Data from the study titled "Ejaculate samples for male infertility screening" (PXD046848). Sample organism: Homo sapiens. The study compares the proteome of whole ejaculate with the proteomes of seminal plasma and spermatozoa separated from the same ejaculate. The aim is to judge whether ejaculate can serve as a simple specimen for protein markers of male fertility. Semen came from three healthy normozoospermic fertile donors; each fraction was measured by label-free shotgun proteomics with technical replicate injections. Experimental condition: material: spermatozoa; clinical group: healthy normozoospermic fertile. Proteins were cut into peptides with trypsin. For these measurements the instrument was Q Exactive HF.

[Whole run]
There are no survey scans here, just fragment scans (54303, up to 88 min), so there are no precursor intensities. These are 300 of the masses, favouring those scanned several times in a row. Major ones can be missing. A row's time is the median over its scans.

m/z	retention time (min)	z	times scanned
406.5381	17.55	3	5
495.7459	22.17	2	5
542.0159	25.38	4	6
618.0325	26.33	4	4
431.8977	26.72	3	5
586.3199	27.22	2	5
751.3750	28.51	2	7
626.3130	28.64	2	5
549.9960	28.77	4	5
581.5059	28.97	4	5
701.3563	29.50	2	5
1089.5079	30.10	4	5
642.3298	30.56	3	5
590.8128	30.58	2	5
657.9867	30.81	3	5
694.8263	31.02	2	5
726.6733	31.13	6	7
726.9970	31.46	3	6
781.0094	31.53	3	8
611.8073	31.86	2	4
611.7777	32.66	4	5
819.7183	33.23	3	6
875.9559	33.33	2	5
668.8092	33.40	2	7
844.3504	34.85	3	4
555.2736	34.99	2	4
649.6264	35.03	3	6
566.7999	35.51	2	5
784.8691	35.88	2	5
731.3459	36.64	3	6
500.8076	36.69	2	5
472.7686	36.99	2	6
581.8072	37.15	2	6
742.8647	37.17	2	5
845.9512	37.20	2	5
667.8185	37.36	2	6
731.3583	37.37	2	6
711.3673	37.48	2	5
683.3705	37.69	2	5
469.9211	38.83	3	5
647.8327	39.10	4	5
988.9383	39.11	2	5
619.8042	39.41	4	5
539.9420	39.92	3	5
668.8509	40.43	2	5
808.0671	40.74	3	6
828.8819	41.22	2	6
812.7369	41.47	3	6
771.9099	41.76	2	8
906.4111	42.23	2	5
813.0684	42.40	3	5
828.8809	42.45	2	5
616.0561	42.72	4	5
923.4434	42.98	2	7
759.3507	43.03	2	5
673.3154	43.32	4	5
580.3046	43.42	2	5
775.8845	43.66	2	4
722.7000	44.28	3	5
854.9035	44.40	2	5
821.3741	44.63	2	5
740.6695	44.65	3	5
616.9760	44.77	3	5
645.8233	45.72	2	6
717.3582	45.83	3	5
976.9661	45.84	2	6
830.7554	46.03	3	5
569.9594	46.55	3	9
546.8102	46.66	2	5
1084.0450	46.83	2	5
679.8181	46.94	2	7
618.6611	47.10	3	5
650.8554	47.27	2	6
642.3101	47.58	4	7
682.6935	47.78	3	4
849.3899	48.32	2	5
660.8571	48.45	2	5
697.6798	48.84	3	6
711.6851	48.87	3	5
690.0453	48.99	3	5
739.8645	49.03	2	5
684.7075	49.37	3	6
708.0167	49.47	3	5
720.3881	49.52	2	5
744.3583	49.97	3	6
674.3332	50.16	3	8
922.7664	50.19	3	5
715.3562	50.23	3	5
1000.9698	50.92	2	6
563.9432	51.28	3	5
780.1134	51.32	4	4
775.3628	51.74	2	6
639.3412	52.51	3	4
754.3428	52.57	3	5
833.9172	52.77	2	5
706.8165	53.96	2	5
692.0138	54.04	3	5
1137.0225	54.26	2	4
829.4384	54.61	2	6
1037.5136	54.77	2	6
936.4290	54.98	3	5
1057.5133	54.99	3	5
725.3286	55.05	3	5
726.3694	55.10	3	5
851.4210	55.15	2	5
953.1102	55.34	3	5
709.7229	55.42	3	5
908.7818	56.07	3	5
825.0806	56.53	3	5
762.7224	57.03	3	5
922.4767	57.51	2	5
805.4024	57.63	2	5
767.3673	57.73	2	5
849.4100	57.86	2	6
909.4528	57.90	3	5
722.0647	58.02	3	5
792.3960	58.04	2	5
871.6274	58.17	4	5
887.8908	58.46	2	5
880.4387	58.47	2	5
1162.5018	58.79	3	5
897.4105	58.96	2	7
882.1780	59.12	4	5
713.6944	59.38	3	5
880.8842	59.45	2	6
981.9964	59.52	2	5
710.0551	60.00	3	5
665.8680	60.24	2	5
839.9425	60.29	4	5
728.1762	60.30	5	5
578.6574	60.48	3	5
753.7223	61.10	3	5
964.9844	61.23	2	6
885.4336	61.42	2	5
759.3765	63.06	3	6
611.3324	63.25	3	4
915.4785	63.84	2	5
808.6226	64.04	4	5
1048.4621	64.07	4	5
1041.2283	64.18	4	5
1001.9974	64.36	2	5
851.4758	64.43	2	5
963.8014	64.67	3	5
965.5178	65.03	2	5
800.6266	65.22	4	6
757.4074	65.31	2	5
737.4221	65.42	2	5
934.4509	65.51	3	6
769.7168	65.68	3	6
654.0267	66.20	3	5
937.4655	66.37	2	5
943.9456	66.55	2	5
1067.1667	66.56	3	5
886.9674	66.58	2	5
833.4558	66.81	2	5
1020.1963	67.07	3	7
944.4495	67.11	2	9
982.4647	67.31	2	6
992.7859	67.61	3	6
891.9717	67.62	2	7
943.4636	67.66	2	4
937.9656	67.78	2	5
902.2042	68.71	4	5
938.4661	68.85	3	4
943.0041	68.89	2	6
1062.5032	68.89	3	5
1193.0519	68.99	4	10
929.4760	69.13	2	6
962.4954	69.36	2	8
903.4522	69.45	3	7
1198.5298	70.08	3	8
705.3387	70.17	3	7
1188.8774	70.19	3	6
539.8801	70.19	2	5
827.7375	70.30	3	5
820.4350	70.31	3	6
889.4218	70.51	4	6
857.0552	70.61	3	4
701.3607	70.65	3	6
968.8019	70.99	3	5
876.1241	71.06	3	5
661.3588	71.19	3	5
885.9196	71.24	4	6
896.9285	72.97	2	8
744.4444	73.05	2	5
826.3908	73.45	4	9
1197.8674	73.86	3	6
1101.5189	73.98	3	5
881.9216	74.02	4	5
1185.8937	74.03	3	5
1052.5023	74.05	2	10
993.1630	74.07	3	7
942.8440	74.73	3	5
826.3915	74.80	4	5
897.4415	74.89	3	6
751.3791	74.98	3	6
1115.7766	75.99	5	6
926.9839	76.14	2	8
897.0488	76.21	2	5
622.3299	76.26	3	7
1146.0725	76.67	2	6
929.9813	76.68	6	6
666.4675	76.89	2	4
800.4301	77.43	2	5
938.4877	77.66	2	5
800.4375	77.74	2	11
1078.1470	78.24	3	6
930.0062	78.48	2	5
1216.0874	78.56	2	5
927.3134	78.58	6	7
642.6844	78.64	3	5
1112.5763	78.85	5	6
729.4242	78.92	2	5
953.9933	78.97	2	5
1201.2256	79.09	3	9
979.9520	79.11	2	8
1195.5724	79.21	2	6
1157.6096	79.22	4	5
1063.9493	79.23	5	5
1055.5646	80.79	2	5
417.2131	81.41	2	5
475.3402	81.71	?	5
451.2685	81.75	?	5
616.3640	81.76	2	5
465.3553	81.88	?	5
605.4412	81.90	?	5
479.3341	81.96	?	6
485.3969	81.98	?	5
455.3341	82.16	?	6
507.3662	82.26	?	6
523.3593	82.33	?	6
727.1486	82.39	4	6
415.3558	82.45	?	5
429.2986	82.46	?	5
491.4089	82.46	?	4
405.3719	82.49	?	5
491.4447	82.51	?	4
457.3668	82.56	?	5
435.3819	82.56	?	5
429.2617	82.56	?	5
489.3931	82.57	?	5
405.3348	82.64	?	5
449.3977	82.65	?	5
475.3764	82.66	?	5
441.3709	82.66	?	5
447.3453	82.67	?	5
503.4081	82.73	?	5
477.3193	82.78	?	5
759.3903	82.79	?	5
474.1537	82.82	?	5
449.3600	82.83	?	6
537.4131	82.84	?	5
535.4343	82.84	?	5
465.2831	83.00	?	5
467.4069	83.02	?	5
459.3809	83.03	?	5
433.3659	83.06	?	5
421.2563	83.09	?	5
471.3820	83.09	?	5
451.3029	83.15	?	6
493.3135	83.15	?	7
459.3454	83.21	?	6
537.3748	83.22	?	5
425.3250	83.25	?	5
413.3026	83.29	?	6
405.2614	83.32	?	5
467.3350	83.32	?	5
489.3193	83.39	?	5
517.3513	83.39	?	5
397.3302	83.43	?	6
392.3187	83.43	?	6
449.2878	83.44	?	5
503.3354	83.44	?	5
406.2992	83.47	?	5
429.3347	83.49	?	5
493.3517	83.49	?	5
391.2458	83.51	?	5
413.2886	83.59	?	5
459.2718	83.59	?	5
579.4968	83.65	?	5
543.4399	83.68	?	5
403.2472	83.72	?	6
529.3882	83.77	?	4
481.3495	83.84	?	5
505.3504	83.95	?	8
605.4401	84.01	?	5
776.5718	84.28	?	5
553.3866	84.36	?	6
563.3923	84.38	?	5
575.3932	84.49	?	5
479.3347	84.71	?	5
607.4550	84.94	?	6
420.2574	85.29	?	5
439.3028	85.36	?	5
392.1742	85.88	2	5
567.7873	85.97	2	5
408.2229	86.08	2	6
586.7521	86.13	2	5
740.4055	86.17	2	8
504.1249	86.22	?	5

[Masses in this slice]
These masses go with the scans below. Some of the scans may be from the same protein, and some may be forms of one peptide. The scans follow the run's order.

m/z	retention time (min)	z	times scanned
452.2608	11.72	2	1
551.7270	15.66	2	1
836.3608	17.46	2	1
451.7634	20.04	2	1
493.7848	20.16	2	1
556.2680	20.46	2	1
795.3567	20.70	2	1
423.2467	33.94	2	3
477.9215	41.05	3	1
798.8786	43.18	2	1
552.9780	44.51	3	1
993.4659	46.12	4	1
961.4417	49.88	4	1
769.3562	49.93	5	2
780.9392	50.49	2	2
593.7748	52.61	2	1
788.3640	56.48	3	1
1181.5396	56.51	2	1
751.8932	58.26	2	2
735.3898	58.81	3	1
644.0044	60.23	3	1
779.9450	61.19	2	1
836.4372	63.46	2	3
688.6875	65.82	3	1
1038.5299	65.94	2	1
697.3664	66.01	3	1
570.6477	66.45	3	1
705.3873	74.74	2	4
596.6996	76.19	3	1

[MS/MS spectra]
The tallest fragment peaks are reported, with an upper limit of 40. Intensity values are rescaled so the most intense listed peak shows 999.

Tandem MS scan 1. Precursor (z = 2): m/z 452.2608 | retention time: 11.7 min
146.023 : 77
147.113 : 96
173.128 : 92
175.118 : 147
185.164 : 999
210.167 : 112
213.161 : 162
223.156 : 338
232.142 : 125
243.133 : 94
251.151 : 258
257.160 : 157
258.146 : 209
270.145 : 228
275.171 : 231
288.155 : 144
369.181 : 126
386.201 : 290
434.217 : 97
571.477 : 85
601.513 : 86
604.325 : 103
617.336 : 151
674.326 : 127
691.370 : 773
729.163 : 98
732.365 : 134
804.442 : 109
Best candidate: VISSIEQK (confidence 0.45); alternatively VLSSIEQK (confidence 0.45)
Protein: 14-3-3 protein sigma (SFN, P31947) (or a close relative)
Assignments under the best match: 147.113: y1 | 185.164: a2 | 213.161: b2 | 243.133: int IE | 257.160: y2-H2O | 258.146: y2-NH3 | 270.145: int ISS-H2O | 275.171: y2 | 288.155: int ISS | 386.201: y3-H2O | 604.325: y5 | 674.326: y6-NH3 | 691.370: y6 | 804.442: y7

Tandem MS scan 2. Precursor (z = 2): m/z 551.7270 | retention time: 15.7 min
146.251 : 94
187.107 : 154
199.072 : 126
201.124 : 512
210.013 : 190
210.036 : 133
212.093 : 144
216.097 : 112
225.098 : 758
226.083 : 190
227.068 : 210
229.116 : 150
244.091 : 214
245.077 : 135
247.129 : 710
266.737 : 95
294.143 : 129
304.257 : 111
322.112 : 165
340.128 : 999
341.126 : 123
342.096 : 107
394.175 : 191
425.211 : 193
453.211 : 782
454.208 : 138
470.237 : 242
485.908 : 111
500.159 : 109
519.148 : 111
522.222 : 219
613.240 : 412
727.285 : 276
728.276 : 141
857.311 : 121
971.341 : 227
Best candidate: SHDLC[+57.0215]NEDL (confidence 0.99)
Protein: Prostate and testis expressed protein 1 (PATE1, Q8WXA2)
Assignments: 216.097: int NE-CO | 225.098: b2 | 226.083: int NE-H2O | 227.068: int ED-H2O | 229.116: y2-H2O | 244.091: int NE | 245.077: int ED | 247.129: y2 | 322.112: b3-H2O | 340.128: b3 | 425.211: a4 | 453.211: b4 | 519.148: int C[+57.0215]NED | 613.240: b5 | 727.285: b6 | 971.341: b8

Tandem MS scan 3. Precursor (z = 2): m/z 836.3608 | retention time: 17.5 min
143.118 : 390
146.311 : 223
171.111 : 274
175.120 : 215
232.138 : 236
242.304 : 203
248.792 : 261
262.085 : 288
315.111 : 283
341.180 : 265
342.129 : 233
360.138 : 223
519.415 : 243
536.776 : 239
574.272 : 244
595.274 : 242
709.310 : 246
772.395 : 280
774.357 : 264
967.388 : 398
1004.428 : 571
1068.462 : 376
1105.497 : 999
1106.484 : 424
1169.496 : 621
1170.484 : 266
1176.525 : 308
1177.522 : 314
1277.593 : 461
Best candidate: GIC[+57.0215]TATTEEAC[+57.0215]M[+15.9949]VGR (confidence 0.99)
Protein: Prostate and testis expressed protein 1 (PATE1, Q8WXA2)
Assignments: 143.118: a2 | 171.111: b2 | 175.120: y1 | 232.138: y2 | 342.129: int TEE-H2O | 360.138: int TEE | 574.272: y5-CH4SO | 709.310: y6 | 774.357: y7-CH4SO | 967.388: y8 | 1068.462: y9 | 1105.497: y10-CH4SO | 1169.496: y10 | 1176.525: y11-CH4SO | 1177.522: y11-CH4SO isotope

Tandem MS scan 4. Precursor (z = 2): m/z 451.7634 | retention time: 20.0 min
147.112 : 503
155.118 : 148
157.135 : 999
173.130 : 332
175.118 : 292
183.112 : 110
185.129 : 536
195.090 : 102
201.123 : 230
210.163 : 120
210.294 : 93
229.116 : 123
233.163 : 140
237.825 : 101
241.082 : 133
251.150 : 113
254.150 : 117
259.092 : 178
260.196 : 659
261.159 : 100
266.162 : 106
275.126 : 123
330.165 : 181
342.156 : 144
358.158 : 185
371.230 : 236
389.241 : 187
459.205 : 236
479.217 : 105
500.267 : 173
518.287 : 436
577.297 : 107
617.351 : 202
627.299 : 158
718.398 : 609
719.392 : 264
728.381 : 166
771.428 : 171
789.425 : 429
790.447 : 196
Best candidate: LATVEELK (confidence 0.90); alternatively LASLEELK (confidence 0.10)
Protein: Pyruvate dehydrogenase E1 component subunit alpha, testis-specific form, mitochondrial (PDHA2, P29803)
Assignments under the best match: 147.112: y1 | 157.135: a2 | 173.130: int TV-CO | 183.112: int TV-H2O | 185.129: b2 | 201.123: int TV | 241.082: int EE-H2O | 259.092: int EE | 260.196: y2 | 330.165: int TVE | 358.158: int VEE | 371.230: y3-H2O | 389.241: y3 | 500.267: y4-H2O | 518.287: y4 | 617.351: y5 | 718.398: y6 | 771.428: y7-H2O | 789.425: y7

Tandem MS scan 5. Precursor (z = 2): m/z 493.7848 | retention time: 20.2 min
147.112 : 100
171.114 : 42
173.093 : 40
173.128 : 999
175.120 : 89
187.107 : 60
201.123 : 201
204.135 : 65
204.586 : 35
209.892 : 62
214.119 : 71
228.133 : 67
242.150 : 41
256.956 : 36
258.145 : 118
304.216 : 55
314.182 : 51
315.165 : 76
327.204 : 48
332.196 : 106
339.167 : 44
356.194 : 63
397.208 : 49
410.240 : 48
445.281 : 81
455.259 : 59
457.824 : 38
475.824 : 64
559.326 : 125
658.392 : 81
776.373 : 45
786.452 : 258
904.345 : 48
Best candidate: SLGAVNLQGK (confidence 0.99)
Protein: Golgi-associated RAB2 interactor protein 4 (GARIN4, Q8IYT1)
Assignments: 147.112: y1 | 171.114: int LG | 173.128: a2 | 187.107: y2-NH3 | 201.123: b2 | 204.135: y2 | 214.119: int VN | 242.150: int LQ | 258.145: b3 | 314.182: y3-H2O | 315.165: y3-NH3 | 327.204: int VNL | 332.196: y3 | 356.194: int NLQ | 410.240: b5-H2O | 445.281: y4 | 559.326: y5 | 658.392: y6 | 786.452: y8

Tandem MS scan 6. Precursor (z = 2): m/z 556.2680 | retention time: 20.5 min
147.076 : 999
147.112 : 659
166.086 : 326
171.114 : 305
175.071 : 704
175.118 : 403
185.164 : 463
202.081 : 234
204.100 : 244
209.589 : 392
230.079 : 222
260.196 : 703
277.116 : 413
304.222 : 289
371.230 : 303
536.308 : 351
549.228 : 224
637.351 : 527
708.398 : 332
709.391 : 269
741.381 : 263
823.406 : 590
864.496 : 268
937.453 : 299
Best candidate: SSNDATFEIK (confidence 0.99)
Protein: Pyruvate dehydrogenase E1 component subunit alpha, testis-specific form, mitochondrial (PDHA2, P29803)
Assignments: 147.076: a2 | 147.112: y1 | 175.071: b2 | 202.081: int SN | 260.196: y2 | 277.116: int FE | 371.230: y3-H2O | 536.308: y4 | 637.351: y5 | 708.398: y6 | 823.406: y7 | 937.453: y8

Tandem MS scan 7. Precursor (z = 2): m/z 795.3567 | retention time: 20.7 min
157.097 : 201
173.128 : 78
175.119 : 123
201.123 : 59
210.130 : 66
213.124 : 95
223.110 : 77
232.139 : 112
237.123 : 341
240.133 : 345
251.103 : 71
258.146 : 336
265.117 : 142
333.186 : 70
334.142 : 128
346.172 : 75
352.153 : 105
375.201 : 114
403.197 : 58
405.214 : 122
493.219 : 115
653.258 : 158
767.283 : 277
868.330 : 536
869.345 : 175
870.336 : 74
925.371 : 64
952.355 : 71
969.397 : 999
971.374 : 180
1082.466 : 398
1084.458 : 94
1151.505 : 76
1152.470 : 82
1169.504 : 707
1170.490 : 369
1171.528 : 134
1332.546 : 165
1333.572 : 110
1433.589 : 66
Best candidate: GVTYSLTTNC[+57.0215]C[+57.0215]TGR (confidence 0.99)
Protein: Sperm acrosome membrane-associated protein 4 (SPACA4, Q8TDM5)
Assignments: 157.097: b2 | 173.128: int VT-CO | 175.119: y1 | 201.123: int VT | 232.139: y2 | 237.123: int TY-CO | 240.133: b3-H2O | 251.103: int YS | 258.146: b3 | 265.117: int TY | 333.186: y3 | 403.197: b4-H2O | 493.219: y4 | 653.258: y5 | 767.283: y6 | 868.330: y7 | 952.355: y8-NH3 | 969.397: y8 | 1082.466: y9 | 1151.505: y10-H2O | 1152.470: y10-NH3 | 1169.504: y10 | 1332.546: y11 | 1433.589: y12

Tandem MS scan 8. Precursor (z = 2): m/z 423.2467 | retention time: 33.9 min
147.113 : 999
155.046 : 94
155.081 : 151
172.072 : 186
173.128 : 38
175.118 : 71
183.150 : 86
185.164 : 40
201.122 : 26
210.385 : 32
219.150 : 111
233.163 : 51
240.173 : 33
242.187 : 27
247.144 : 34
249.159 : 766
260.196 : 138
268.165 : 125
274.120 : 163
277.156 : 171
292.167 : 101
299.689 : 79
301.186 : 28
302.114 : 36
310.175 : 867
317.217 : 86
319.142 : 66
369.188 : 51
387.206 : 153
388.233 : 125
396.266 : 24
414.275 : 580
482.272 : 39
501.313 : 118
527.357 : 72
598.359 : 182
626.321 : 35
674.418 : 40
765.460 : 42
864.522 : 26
Best candidate: GNFIPGLK (confidence 0.99)
Protein: Pyruvate dehydrogenase E1 component subunit alpha, testis-specific form, mitochondrial (PDHA2, P29803)
Assignments: 147.113: y1 | 155.046: b2-NH3 | 172.072: b2 | 242.187: y2-H2O | 260.196: y2 | 268.165: int IPG | 302.114: b3-NH3 | 317.217: y3 | 319.142: b3 | 414.275: y4 | 527.357: y5 | 674.418: y6

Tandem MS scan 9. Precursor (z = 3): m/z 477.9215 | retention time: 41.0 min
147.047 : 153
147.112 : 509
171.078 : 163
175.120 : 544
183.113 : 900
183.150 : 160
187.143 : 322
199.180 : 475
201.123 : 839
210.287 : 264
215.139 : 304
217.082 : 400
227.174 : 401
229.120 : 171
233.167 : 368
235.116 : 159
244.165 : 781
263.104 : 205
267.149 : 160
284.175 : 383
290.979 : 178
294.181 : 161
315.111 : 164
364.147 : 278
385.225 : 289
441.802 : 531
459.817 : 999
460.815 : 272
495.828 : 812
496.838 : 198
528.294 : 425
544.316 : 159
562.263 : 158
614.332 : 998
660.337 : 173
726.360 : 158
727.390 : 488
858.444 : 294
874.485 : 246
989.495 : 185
Best candidate: EVITDFLTQTHK (confidence 0.99)
Protein: Testis-expressed protein 47 (TEX47, Q8TBZ9)
Assignments: 147.112: y1 | 201.123: a2 | 229.120: b2 | 267.149: y2-NH3 | 284.175: y2 | 385.225: y3 | 614.332: y5 | 874.485: y7 | 989.495: y8

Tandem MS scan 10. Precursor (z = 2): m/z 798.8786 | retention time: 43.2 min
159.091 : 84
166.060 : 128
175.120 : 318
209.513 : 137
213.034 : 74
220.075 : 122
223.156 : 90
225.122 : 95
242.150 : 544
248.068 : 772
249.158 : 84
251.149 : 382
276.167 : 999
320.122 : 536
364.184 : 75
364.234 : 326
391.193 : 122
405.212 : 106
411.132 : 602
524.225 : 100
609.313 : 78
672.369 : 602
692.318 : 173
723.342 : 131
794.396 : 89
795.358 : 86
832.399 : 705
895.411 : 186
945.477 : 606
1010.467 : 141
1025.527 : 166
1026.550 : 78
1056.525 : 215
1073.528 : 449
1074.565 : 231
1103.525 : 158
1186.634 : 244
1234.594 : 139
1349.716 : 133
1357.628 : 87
Best candidate: SC[+57.0215]YLQLC[+57.0215]PALDTR (confidence 0.99)
Protein: Golgi-associated RAB2 interactor protein 4 (GARIN4, Q8IYT1)
Assignments: 175.120: y1 | 220.075: a2 | 242.150: int LQ | 248.068: b2 | 276.167: y2 | 391.193: y3 | 405.212: int YLQ | 411.132: b3 | 524.225: b4 | 672.369: y6 | 832.399: y7 | 945.477: y8 | 1056.525: y9-NH3 | 1073.528: y9 | 1186.634: y10

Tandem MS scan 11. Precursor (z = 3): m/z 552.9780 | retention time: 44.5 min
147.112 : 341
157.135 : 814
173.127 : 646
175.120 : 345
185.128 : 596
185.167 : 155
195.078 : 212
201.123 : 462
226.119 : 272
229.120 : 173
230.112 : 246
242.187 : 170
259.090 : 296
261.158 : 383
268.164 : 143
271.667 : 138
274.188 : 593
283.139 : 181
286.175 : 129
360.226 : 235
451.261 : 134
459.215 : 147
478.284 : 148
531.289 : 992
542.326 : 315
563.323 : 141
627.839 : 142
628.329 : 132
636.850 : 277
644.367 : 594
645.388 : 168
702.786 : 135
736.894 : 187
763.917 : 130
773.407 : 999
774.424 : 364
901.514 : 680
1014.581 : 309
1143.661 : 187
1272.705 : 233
Against scan 4, this peptide measures about 754.40 Da heavier. Recurring here: scan 4's b2. Moved by the same mass: scan 4's y1 to 901.514 (y8 here), y2 to 1014.581 (y9 here), y4 to 1272.705 (y11 here).
Best candidate: LATVEELKEIGAEVR (confidence 0.99)
Protein: Pyruvate dehydrogenase E1 component subunit alpha, testis-specific form, mitochondrial (PDHA2, P29803)
Assignments: 157.135: a2 | 173.127: int TV-CO | 175.120: y1 | 185.128: b2 | 201.123: int TV | 229.120: y4-NH3^2 | 242.187: int LK | 259.090: int EE | 268.164: b3-H2O | 274.188: y2 | 286.175: b3 | 451.261: y8^2 | 531.289: y5 | 563.323: y10-H2O^2 | 627.839: b12^2 | 628.329: y11-NH3^2 | 636.850: y11^2 | 644.367: y6 | 736.894: y13^2 | 763.917: y14-NH3^2 | 773.407: y7 | 901.514: y8 | 1014.581: y9 | 1272.705: y11

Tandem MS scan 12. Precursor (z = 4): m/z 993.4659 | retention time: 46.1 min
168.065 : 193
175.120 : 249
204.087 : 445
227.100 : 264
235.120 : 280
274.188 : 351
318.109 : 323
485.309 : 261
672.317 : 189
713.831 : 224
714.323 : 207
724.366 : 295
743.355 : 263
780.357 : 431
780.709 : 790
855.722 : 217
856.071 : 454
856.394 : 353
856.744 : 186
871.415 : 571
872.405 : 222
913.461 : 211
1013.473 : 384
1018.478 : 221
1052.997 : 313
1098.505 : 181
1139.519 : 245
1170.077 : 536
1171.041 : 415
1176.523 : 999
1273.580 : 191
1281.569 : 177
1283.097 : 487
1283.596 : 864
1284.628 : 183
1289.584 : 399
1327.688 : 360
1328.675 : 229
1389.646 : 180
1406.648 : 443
Best candidate: KEIDDAAQFATTDPEPHLEELGHHIYSSDSSFEVR (confidence 0.90)
Protein: Pyruvate dehydrogenase E1 component subunit alpha, testis-specific form, mitochondrial (PDHA2, P29803)
Assignments: 175.120: y1 | 227.100: int PE | 235.120: b4-NH3^2 | 274.188: y2 | 672.317: b6 | 713.831: y12^2 | 724.366: y6 | 743.355: b7 | 855.722: y22^3 | 856.394: b16-H2O^2 | 871.415: b8 | 1013.473: y9 | 1018.478: b9 | 1052.997: y18^2 | 1170.077: y20^2 | 1176.523: y10 | 1281.569: y34^3 | 1283.097: y22^2 | 1283.596: y22^2 isotope | 1289.584: y11 | 1389.646: b25-NH3^2 | 1406.648: b13

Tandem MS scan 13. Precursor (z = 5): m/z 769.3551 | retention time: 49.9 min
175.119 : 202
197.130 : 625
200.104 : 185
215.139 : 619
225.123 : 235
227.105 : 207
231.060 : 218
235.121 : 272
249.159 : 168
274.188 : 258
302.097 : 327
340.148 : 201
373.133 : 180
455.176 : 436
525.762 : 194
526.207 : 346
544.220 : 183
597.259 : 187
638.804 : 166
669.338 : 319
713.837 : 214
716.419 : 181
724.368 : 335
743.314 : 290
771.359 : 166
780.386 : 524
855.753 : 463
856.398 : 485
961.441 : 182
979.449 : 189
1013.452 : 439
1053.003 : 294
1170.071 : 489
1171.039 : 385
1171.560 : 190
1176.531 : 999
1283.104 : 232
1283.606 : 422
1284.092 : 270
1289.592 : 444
Against scan 12, this peptide measures about 128.10 Da lighter. The peaks in common include that scan's y6, y9, y10, y11, y12^2, y18^2, y20^2 and y22^2. Moved by the same mass: that scan's b6 to 544.220 (b5 here), b8 to 743.314 (b7 here).
Best candidate: EIDDAAQFATTDPEPHLEELGHHIYSSDSSFEVR (confidence 0.90)
Protein: Pyruvate dehydrogenase E1 component subunit alpha, testis-specific form, mitochondrial (PDHA2, P29803)
Assignments: 175.119: y1 | 200.104: int AQ | 215.139: a2 | 225.123: b2-H2O | 227.105: int PE | 231.060: int DD | 235.121: int PH | 274.188: y2 | 302.097: int DDA | 340.148: b3-H2O | 373.133: int DDAA | 455.176: b4-H2O | 526.207: b5-H2O | 544.220: b5 | 597.259: b6-H2O | 713.837: y12^2 | 724.368: y6 | 743.314: b7 | 780.386: y20^3 | 855.753: y22^3 | 961.441: b9 | 1013.452: y9 | 1053.003: y18^2 | 1170.071: y20^2 | 1176.531: y10 | 1283.104: y22^2 | 1283.606: y22^2 isotope | 1289.592: y11

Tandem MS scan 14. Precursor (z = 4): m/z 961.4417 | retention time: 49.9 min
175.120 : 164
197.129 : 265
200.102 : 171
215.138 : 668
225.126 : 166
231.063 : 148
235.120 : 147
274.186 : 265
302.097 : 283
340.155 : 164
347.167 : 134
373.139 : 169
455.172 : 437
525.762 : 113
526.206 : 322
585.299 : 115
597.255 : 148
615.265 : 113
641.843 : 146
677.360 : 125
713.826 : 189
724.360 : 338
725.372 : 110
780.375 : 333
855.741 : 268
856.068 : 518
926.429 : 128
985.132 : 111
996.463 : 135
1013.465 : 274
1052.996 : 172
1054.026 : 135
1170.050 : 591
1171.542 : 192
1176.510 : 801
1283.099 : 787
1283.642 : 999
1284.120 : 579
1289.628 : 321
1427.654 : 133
The same neutral mass as scan 13, in a different charge state and at about the same time. Shared peaks include that scan's y9, y10, y12^2, y18^2, y20^2, y20^3, y22^2 and y22^3.
Best candidate: EIDDAAQFATTDPEPHLEELGHHIYSSDSSFEVR (confidence 0.90)
Protein: Pyruvate dehydrogenase E1 component subunit alpha, testis-specific form, mitochondrial (PDHA2, P29803)
Assignments: 175.120: y1 | 200.102: int AQ | 215.138: a2 | 225.126: b2-H2O | 231.063: int DD | 235.120: int PH | 274.186: y2 | 302.097: int DDA | 340.155: b3-H2O | 373.139: int DDAA | 455.172: b4-H2O | 526.206: b5-H2O | 597.255: b6-H2O | 615.265: b6 | 713.826: y12^2 | 724.360: y6 | 780.375: y20^3 | 855.741: y22^3 | 856.068: y22^3 isotope | 926.429: y8 | 985.132: y26^3 | 996.463: y17^2 | 1013.465: y9 | 1052.996: y18^2 | 1170.050: y20^2 | 1176.510: y10 | 1283.099: y22^2

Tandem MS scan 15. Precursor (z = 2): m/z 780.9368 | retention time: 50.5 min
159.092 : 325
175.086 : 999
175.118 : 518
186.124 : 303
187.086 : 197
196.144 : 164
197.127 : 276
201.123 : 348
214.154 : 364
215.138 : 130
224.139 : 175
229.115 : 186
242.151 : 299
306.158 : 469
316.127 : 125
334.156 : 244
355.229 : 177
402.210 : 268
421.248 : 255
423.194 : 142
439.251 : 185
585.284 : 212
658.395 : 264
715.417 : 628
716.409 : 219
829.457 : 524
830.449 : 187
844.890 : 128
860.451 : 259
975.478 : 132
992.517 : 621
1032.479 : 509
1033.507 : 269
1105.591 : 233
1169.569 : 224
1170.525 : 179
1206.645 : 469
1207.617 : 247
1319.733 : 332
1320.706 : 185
Best candidate: QLLTLYNPTGTALR (confidence 0.90)
Protein: Motile sperm domain-containing protein 3 (MOSPD3, O75425)
Assignments: 175.118: y1 | 214.154: a2 | 224.139: b2-H2O | 242.151: b2 | 355.229: b3 | 439.251: b4-NH3 | 715.417: y7 | 829.457: y8 | 975.478: y9-NH3 | 992.517: y9 | 1105.591: y10 | 1206.645: y11 | 1319.733: y12

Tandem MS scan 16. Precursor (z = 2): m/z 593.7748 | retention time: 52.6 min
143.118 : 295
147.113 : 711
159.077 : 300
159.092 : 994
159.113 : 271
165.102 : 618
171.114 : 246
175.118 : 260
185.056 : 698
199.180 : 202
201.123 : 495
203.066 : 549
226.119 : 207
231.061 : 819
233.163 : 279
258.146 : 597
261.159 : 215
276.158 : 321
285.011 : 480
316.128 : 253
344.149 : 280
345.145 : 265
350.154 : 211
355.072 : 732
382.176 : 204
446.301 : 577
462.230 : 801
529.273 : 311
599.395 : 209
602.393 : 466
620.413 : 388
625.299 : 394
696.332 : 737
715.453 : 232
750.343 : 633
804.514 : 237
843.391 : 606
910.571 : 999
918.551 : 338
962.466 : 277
Best candidate: DDLFAYWEK (confidence 0.99)
Protein: Golgi-associated RAB2 interactor protein 4 (GARIN4, Q8IYT1)
Assignments: 147.113: y1 | 159.092: immonium W | 203.066: a2 | 231.061: b2 | 258.146: y2-H2O | 276.158: y2 | 344.149: b3 | 382.176: int FAY | 462.230: y3 | 625.299: y4 | 696.332: y5 | 843.391: y6

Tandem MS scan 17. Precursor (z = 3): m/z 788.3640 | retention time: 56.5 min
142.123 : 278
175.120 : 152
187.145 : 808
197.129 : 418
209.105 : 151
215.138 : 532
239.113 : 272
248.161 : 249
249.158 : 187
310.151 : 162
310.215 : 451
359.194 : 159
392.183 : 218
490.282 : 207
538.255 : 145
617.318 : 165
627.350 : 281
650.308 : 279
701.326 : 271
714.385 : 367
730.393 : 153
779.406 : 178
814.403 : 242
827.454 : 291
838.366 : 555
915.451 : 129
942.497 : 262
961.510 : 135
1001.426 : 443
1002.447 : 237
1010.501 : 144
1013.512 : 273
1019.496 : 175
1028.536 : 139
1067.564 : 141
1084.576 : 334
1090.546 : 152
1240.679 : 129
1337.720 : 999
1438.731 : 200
Best candidate: LPC[+57.0215]VFIC[+57.0215]ENNLYGMGTSTER with an M+2 precursor (confidence 0.85)
Protein: Pyruvate dehydrogenase E1 component subunit alpha, testis-specific form, mitochondrial (PDHA2, P29803)
Assignments: 175.120: y1 | 617.318: b5 | 650.308: y6 | 730.393: b6 | 838.366: y8 | 1001.426: y9

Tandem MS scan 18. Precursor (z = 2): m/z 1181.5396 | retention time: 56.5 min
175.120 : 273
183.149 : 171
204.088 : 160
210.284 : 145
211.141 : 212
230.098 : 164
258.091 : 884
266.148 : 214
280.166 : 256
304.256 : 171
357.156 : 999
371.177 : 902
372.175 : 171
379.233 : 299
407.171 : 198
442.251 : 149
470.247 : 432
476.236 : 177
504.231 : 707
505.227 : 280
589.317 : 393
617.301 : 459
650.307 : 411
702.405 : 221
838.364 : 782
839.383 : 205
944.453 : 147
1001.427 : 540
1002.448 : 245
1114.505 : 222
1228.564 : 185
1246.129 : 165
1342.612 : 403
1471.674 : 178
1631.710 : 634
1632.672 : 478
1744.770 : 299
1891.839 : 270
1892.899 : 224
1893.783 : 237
Best candidate: LPC[+57.0215]VFIC[+57.0215]ENNLYGMGTSTER with an M+1 precursor (confidence 0.99)
Protein: Pyruvate dehydrogenase E1 component subunit alpha, testis-specific form, mitochondrial (PDHA2, P29803)
Assignments: 175.120: y1 | 183.149: a2 | 211.141: b2 | 230.098: int PC[+57.0215]-CO | 258.091: int PC[+57.0215] | 371.177: b3 | 442.251: a4 | 470.247: b4 | 504.231: int PC[+57.0215]VF | 589.317: a5 | 617.301: b5 | 650.307: y6 | 838.364: y8 | 1001.427: y9 | 1114.505: y10 | 1228.564: y11 | 1342.612: y12 | 1471.674: y13 | 1631.710: y14 | 1744.770: y15 | 1891.839: y16

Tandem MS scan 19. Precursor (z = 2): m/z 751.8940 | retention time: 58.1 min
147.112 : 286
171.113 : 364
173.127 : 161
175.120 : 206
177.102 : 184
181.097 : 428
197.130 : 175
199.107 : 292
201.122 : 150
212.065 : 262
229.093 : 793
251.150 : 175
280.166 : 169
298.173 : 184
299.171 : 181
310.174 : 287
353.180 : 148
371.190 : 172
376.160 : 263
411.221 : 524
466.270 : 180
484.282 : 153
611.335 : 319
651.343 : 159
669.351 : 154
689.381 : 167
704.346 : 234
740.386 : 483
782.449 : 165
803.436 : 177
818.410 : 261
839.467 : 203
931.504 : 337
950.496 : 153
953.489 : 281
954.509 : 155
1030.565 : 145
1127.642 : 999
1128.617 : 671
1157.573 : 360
Best candidate: NNFPVIEIVQC[+71.0371]R (confidence 0.70)
Protein: Prostate and testis expressed protein 1 (PATE1, Q8WXA2), if the peptide is right
Assignments: 175.120: y1 | 212.065: b2-NH3 | 229.093: b2 | 376.160: b3 | 689.381: y5 | 818.410: y6 | 931.504: y7 | 1030.565: y8 | 1127.642: y9

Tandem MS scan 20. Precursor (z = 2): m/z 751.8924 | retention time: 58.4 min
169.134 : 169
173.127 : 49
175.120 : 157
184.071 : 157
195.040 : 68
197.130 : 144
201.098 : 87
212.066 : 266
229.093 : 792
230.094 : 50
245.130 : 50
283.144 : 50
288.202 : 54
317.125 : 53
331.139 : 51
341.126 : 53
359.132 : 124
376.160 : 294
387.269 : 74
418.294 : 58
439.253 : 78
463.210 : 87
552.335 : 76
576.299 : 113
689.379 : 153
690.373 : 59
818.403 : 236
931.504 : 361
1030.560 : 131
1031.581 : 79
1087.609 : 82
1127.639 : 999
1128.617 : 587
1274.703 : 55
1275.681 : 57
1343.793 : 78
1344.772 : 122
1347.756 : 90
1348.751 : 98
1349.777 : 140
Best candidate: NNFPVIEIVQC[+71.0371]R (confidence 0.70)
Protein: Prostate and testis expressed protein 1 (PATE1, Q8WXA2), if the peptide is right
Assignments: 169.134: int PV-CO | 175.120: y1 | 197.130: int PV | 201.098: a2 | 212.066: b2-NH3 | 229.093: b2 | 230.094: b2 isotope | 245.130: int FP | 359.132: b3-NH3 | 376.160: b3 | 439.253: int PVIE | 576.299: y4 | 689.379: y5 | 818.403: y6 | 931.504: y7 | 1030.560: y8 | 1127.639: y9 | 1274.703: y10

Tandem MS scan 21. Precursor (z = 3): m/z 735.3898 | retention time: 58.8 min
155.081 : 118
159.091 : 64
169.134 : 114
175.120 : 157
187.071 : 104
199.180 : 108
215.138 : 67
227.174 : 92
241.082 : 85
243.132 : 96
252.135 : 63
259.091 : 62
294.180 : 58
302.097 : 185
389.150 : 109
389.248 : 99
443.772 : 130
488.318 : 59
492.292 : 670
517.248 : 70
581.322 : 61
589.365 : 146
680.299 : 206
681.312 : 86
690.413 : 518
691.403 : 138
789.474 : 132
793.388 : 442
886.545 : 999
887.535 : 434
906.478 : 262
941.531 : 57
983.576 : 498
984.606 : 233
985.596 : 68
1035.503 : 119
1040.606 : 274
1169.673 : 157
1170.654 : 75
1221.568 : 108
Best candidate: KC[+57.0215]DLYLLEEGPPVTTVLTR (confidence 0.99)
Protein: Pyruvate dehydrogenase E1 component subunit alpha, testis-specific form, mitochondrial (PDHA2, P29803)
Assignments: 155.081: int GP | 175.120: y1 | 187.071: int EG | 199.180: int LL-CO | 215.138: int LT | 227.174: int LL | 241.082: int EE-H2O | 243.132: int LE | 252.135: int GPP | 259.091: int EE | 294.180: int PPV | 389.150: int C[+57.0215]DL | 389.248: y3 | 443.772: y8^2 | 488.318: y4 | 492.292: y9^2 | 517.248: b4 | 589.365: y5 | 680.299: b5 | 690.413: y6 | 789.474: y7 | 793.388: b6 | 886.545: y8 | 906.478: b7 | 983.576: y9 | 1035.503: b8 | 1040.606: y10 | 1169.673: y11 | 1221.568: b10

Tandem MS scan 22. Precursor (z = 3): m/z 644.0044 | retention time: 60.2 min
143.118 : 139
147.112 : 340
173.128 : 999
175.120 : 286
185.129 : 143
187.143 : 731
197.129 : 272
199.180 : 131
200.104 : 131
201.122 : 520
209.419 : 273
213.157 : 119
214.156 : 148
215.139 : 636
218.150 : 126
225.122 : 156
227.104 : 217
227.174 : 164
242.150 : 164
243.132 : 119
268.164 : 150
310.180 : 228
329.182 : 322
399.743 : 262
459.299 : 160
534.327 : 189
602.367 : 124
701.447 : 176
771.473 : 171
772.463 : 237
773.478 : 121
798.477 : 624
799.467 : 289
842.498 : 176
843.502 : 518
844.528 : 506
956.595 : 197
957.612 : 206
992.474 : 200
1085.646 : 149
Best candidate: TLATGYQYSFPELGAALK (confidence 0.60)
Protein: Epimerase family protein SDR39U1 (SDR39U1, Q9NRG7), if the peptide is right
Assignments: 147.112: y1 | 187.143: a2 | 197.129: b2-H2O | 200.104: int GAA | 215.139: b2 | 242.150: int LGA | 268.164: b3-H2O | 399.743: y8^2 | 459.299: y5 | 798.477: y8

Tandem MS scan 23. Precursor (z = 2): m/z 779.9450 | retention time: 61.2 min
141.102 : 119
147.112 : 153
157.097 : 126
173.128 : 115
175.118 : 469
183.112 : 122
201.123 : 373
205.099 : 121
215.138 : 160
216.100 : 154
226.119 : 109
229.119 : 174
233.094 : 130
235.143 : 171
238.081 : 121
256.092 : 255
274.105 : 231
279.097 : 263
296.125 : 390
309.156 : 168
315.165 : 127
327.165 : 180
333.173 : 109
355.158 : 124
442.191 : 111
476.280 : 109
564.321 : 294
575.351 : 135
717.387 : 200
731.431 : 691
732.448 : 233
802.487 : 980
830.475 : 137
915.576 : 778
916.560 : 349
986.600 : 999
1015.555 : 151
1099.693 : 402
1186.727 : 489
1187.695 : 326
Best candidate: EGSVSLAIAGVVLTSR (confidence 0.99)
Protein: Golgi-associated RAB2 interactor protein 4 (GARIN4, Q8IYT1)
Assignments: 157.097: int GV | 173.128: int SL-CO | 175.118: y1 | 183.112: int SL-H2O | 201.123: int SL | 215.138: int LT | 256.092: b3-H2O | 274.105: b3 | 355.158: b4-H2O | 442.191: b5-H2O | 476.280: y4 | 575.351: y5 | 731.431: y7 | 802.487: y8 | 915.576: y9 | 986.600: y10 | 1099.693: y11 | 1186.727: y12

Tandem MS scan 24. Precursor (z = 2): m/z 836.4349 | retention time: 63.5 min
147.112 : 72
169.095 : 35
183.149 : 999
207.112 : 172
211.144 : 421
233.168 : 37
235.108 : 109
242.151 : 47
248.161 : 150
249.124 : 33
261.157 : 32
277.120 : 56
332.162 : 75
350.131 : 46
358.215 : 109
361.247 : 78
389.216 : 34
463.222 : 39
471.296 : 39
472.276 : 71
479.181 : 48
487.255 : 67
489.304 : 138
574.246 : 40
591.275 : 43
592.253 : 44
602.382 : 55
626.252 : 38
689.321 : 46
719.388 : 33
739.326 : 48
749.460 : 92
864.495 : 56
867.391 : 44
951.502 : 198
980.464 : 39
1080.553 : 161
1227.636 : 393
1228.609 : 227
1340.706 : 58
Best candidate: YAPIFESDFIQITK (confidence 0.99)
Protein: Golgi-associated RAB2 interactor protein 4 (GARIN4, Q8IYT1)
Assignments: 147.112: y1 | 183.149: int PI-CO | 207.112: a2 | 211.144: int PI | 235.108: b2 | 242.151: int IQ | 248.161: y2 | 249.124: int FE-CO | 277.120: int FE | 332.162: b3 | 358.215: int PIF | 361.247: y3 | 463.222: int SDFI | 471.296: y4-H2O | 472.276: y4-NH3 | 479.181: int FESD | 487.255: int PIFE | 489.304: y4 | 602.382: y5 | 689.321: int PIFESD | 719.388: y12^2 | 749.460: y6 | 864.495: y7 | 951.502: y8 | 1080.553: y9 | 1227.636: y10 | 1340.706: y11

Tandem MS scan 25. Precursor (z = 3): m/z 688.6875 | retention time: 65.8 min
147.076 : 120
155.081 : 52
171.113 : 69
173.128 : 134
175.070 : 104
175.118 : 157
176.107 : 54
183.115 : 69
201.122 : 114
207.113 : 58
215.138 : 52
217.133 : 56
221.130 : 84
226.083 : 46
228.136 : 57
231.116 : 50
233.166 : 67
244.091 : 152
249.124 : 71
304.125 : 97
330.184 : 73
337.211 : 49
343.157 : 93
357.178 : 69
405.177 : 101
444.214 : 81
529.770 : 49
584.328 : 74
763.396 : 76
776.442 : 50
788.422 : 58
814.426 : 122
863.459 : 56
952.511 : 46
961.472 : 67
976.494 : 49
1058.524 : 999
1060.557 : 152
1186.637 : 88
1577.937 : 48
Best candidate: SSFTVQDLKPFTEYVFR (confidence 0.99)
Protein: Interleukin-6 receptor subunit beta (IL6ST, P40189)
Assignments: 147.076: a2 | 173.128: int TV-CO | 175.070: b2 | 175.118: y1 | 201.122: int TV | 244.091: int QD | 249.124: int FT | 304.125: b3-H2O | 343.157: int VQD | 357.178: y5^2 | 405.177: b4-H2O | 529.770: y8^2 | 584.328: y4 | 763.396: y12-NH3^2 | 814.426: y6 | 863.459: y14-NH3^2 | 961.472: y7 | 1058.524: y8 | 1186.637: y9

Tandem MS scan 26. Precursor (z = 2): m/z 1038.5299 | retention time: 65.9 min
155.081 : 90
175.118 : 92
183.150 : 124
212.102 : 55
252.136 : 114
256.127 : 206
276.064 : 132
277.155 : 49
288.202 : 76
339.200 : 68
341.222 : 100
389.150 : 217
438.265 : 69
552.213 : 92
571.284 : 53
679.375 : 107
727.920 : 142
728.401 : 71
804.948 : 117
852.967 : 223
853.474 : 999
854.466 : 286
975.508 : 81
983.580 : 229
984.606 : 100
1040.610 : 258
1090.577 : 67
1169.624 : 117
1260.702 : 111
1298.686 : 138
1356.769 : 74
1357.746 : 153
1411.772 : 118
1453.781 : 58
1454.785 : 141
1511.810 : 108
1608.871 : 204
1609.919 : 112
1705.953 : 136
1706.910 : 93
Relative to scan 21, this peptide measures about 128.10 Da lighter. Shared peaks include scan 21's y1, y9 and y10. Shifted by that mass: that scan's b4 to 389.150 (b3 here).
Best candidate: C[+57.0215]DLYLLEEGPPVTTVLTR (confidence 0.90)
Protein: Pyruvate dehydrogenase E1 component subunit alpha, testis-specific form, mitochondrial (PDHA2, P29803)
Assignments: 175.118: y1 | 252.136: int GPP | 276.064: b2 | 389.150: b3 | 552.213: b4 | 983.580: y9 | 1040.610: y10 | 1298.686: y12 | 1411.772: y13

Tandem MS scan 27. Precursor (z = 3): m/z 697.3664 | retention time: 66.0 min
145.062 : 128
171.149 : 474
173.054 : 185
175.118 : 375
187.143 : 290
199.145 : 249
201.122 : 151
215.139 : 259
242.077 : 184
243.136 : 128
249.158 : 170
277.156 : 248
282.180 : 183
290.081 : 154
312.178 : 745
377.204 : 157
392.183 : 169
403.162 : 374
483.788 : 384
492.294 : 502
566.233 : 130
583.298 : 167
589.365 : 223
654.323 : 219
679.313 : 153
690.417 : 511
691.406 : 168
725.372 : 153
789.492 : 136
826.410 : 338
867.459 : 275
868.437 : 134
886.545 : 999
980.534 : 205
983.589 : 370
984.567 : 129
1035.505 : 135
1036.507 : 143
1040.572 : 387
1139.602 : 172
Best candidate: no reliable match

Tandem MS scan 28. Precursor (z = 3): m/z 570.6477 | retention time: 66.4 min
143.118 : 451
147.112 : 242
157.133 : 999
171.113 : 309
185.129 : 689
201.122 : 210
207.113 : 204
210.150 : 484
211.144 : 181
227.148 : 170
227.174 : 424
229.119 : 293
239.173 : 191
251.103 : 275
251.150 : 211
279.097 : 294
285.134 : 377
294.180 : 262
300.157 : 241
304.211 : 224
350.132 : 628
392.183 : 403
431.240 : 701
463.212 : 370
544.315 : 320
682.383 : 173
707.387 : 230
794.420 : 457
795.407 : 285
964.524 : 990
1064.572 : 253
Best candidate: LAYDIAVGLSYLHFK (confidence 0.99)
Protein: Dual specificity testis-specific protein kinase 2 (TESK2, Q96S53)
Assignments: 143.118: int AV-CO | 147.112: y1 | 157.133: a2 | 171.113: int AV | 185.129: b2 | 201.122: int LS | 229.119: int DI | 251.103: int SY | 251.150: int LH | 279.097: int YD | 285.134: int HF | 294.180: y2 | 300.157: int DIA | 350.132: int AYD | 392.183: int YDI | 431.240: y3 | 463.212: b4 | 707.387: y5 | 794.420: y6 | 964.524: y8

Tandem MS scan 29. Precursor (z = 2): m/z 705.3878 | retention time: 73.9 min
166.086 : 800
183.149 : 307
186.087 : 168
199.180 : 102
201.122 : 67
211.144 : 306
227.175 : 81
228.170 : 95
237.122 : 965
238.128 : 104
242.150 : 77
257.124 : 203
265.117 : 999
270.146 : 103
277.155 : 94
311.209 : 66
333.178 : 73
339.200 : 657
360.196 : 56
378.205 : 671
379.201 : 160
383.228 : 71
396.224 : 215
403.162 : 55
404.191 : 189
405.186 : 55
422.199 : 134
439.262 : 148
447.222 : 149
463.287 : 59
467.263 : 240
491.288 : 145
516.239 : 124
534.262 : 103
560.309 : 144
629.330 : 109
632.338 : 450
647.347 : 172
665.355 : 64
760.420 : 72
Best candidate: FLNKEITSVGSSK (confidence 0.90)
Protein: Translation initiation factor eIF2B subunit delta (EIF2B4, Q9UI10)
Assignments: 333.178: y7^2 | 360.196: y4-H2O | 378.205: y4 | 467.263: b8^2 | 632.338: b5 | 647.347: y7-H2O | 665.355: y7 | 760.420: y8-H2O

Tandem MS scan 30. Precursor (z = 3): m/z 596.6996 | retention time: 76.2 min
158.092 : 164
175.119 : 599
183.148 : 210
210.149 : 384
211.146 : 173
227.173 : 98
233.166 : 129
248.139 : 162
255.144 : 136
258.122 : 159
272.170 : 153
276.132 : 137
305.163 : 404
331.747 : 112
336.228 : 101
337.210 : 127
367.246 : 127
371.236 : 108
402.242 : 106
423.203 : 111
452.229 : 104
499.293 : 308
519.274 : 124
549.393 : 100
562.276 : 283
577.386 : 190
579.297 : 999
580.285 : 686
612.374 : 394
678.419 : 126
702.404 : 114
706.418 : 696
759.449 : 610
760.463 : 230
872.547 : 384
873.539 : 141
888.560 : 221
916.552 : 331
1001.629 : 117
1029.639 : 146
Best candidate: RPLPLEPLLFLQVPR (confidence 0.99)
Protein: Testis-expressed protein 47 (TEX47, Q8TBZ9)
Assignments: 158.092: y1-NH3 | 175.119: y1 | 227.173: int LL | 255.144: y2-NH3 | 272.170: y2 | 367.246: b3 | 371.236: y3 | 402.242: b7^2 | 499.293: y4 | 577.386: b5 | 612.374: y5 | 706.418: b6 | 759.449: y6 | 872.547: y7 | 888.560: a8 | 916.552: b8 | 1029.639: b9

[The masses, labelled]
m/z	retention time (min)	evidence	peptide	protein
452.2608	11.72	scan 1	VISSIEQK (I or L uncertain)	SFN (or a close relative)
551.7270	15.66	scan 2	SHDLC[+57.0215]NEDL	PATE1
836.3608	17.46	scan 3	GIC[+57.0215]TATTEEAC[+57.0215]M[+15.9949]VGR	PATE1
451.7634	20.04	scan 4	LATVEELK	PDHA2
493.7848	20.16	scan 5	SLGAVNLQGK	GARIN4
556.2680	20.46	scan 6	SSNDATFEIK	PDHA2
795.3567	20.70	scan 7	GVTYSLTTNC[+57.0215]C[+57.0215]TGR	SPACA4
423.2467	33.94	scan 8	GNFIPGLK	PDHA2
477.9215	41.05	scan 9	EVITDFLTQTHK	TEX47
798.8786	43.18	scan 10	SC[+57.0215]YLQLC[+57.0215]PALDTR	GARIN4
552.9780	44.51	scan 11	LATVEELKEIGAEVR	PDHA2
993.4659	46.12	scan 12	KEIDDAAQFATTDPEPHLEELGHHIYSSDSSFEVR	PDHA2
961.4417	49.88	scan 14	EIDDAAQFATTDPEPHLEELGHHIYSSDSSFEVR	PDHA2
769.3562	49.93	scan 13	EIDDAAQFATTDPEPHLEELGHHIYSSDSSFEVR	PDHA2
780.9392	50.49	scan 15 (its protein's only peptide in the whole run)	QLLTLYNPTGTALR	MOSPD3 (rests on one peptide)
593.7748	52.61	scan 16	DDLFAYWEK	GARIN4
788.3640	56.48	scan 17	LPC[+57.0215]VFIC[+57.0215]ENNLYGMGTSTER with an M+2 precursor	PDHA2
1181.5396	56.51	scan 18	LPC[+57.0215]VFIC[+57.0215]ENNLYGMGTSTER with an M+1 precursor	PDHA2
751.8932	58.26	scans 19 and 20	NNFPVIEIVQC[+71.0371]R (uncertain)	PATE1, if the peptide is right
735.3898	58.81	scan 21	KC[+57.0215]DLYLLEEGPPVTTVLTR	PDHA2
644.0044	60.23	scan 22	TLATGYQYSFPELGAALK (uncertain)	SDR39U1, if the peptide is right
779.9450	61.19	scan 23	EGSVSLAIAGVVLTSR	GARIN4
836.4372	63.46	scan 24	YAPIFESDFIQITK	GARIN4
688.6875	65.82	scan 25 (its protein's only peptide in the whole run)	SSFTVQDLKPFTEYVFR	IL6ST (rests on one peptide)
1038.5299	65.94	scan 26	C[+57.0215]DLYLLEEGPPVTTVLTR	PDHA2
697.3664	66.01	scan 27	not assigned	-
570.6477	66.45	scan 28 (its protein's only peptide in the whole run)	LAYDIAVGLSYLHFK	TESK2 (rests on one peptide)
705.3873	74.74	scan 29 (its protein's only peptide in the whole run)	FLNKEITSVGSSK	EIF2B4 (rests on one peptide)
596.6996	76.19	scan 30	RPLPLEPLLFLQVPR	TEX47

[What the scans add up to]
- Scans 2 and 3: 2 peptides of Prostate and testis expressed protein 1 (PATE1, Q8WXA2). These scans cover residues 65-79 and 118-126 of its 126 residues. Scans 19 and 20 may belong here too.
- Scans 4, 6, 8, 11, 12, 13, 14, 17, 18, 21 and 26: 9 peptides of Pyruvate dehydrogenase E1 component subunit alpha, testis-specific form, mitochondrial (PDHA2, P29803). These scans cover residues 28-56, 214-233, 244-251 and 327-376 of its 388 residues.
- Scans 5, 10, 16, 23 and 24: 5 peptides of Golgi-associated RAB2 interactor protein 4 (GARIN4, Q8IYT1). These scans cover residues 42-55, 148-169, 204-213 and 365-380 of its 594 residues.
- Scans 9 and 30: 2 peptides of Testis-expressed protein 47 (TEX47, Q8TBZ9). These scans cover residues 13-27 and 169-180 of its 253 residues.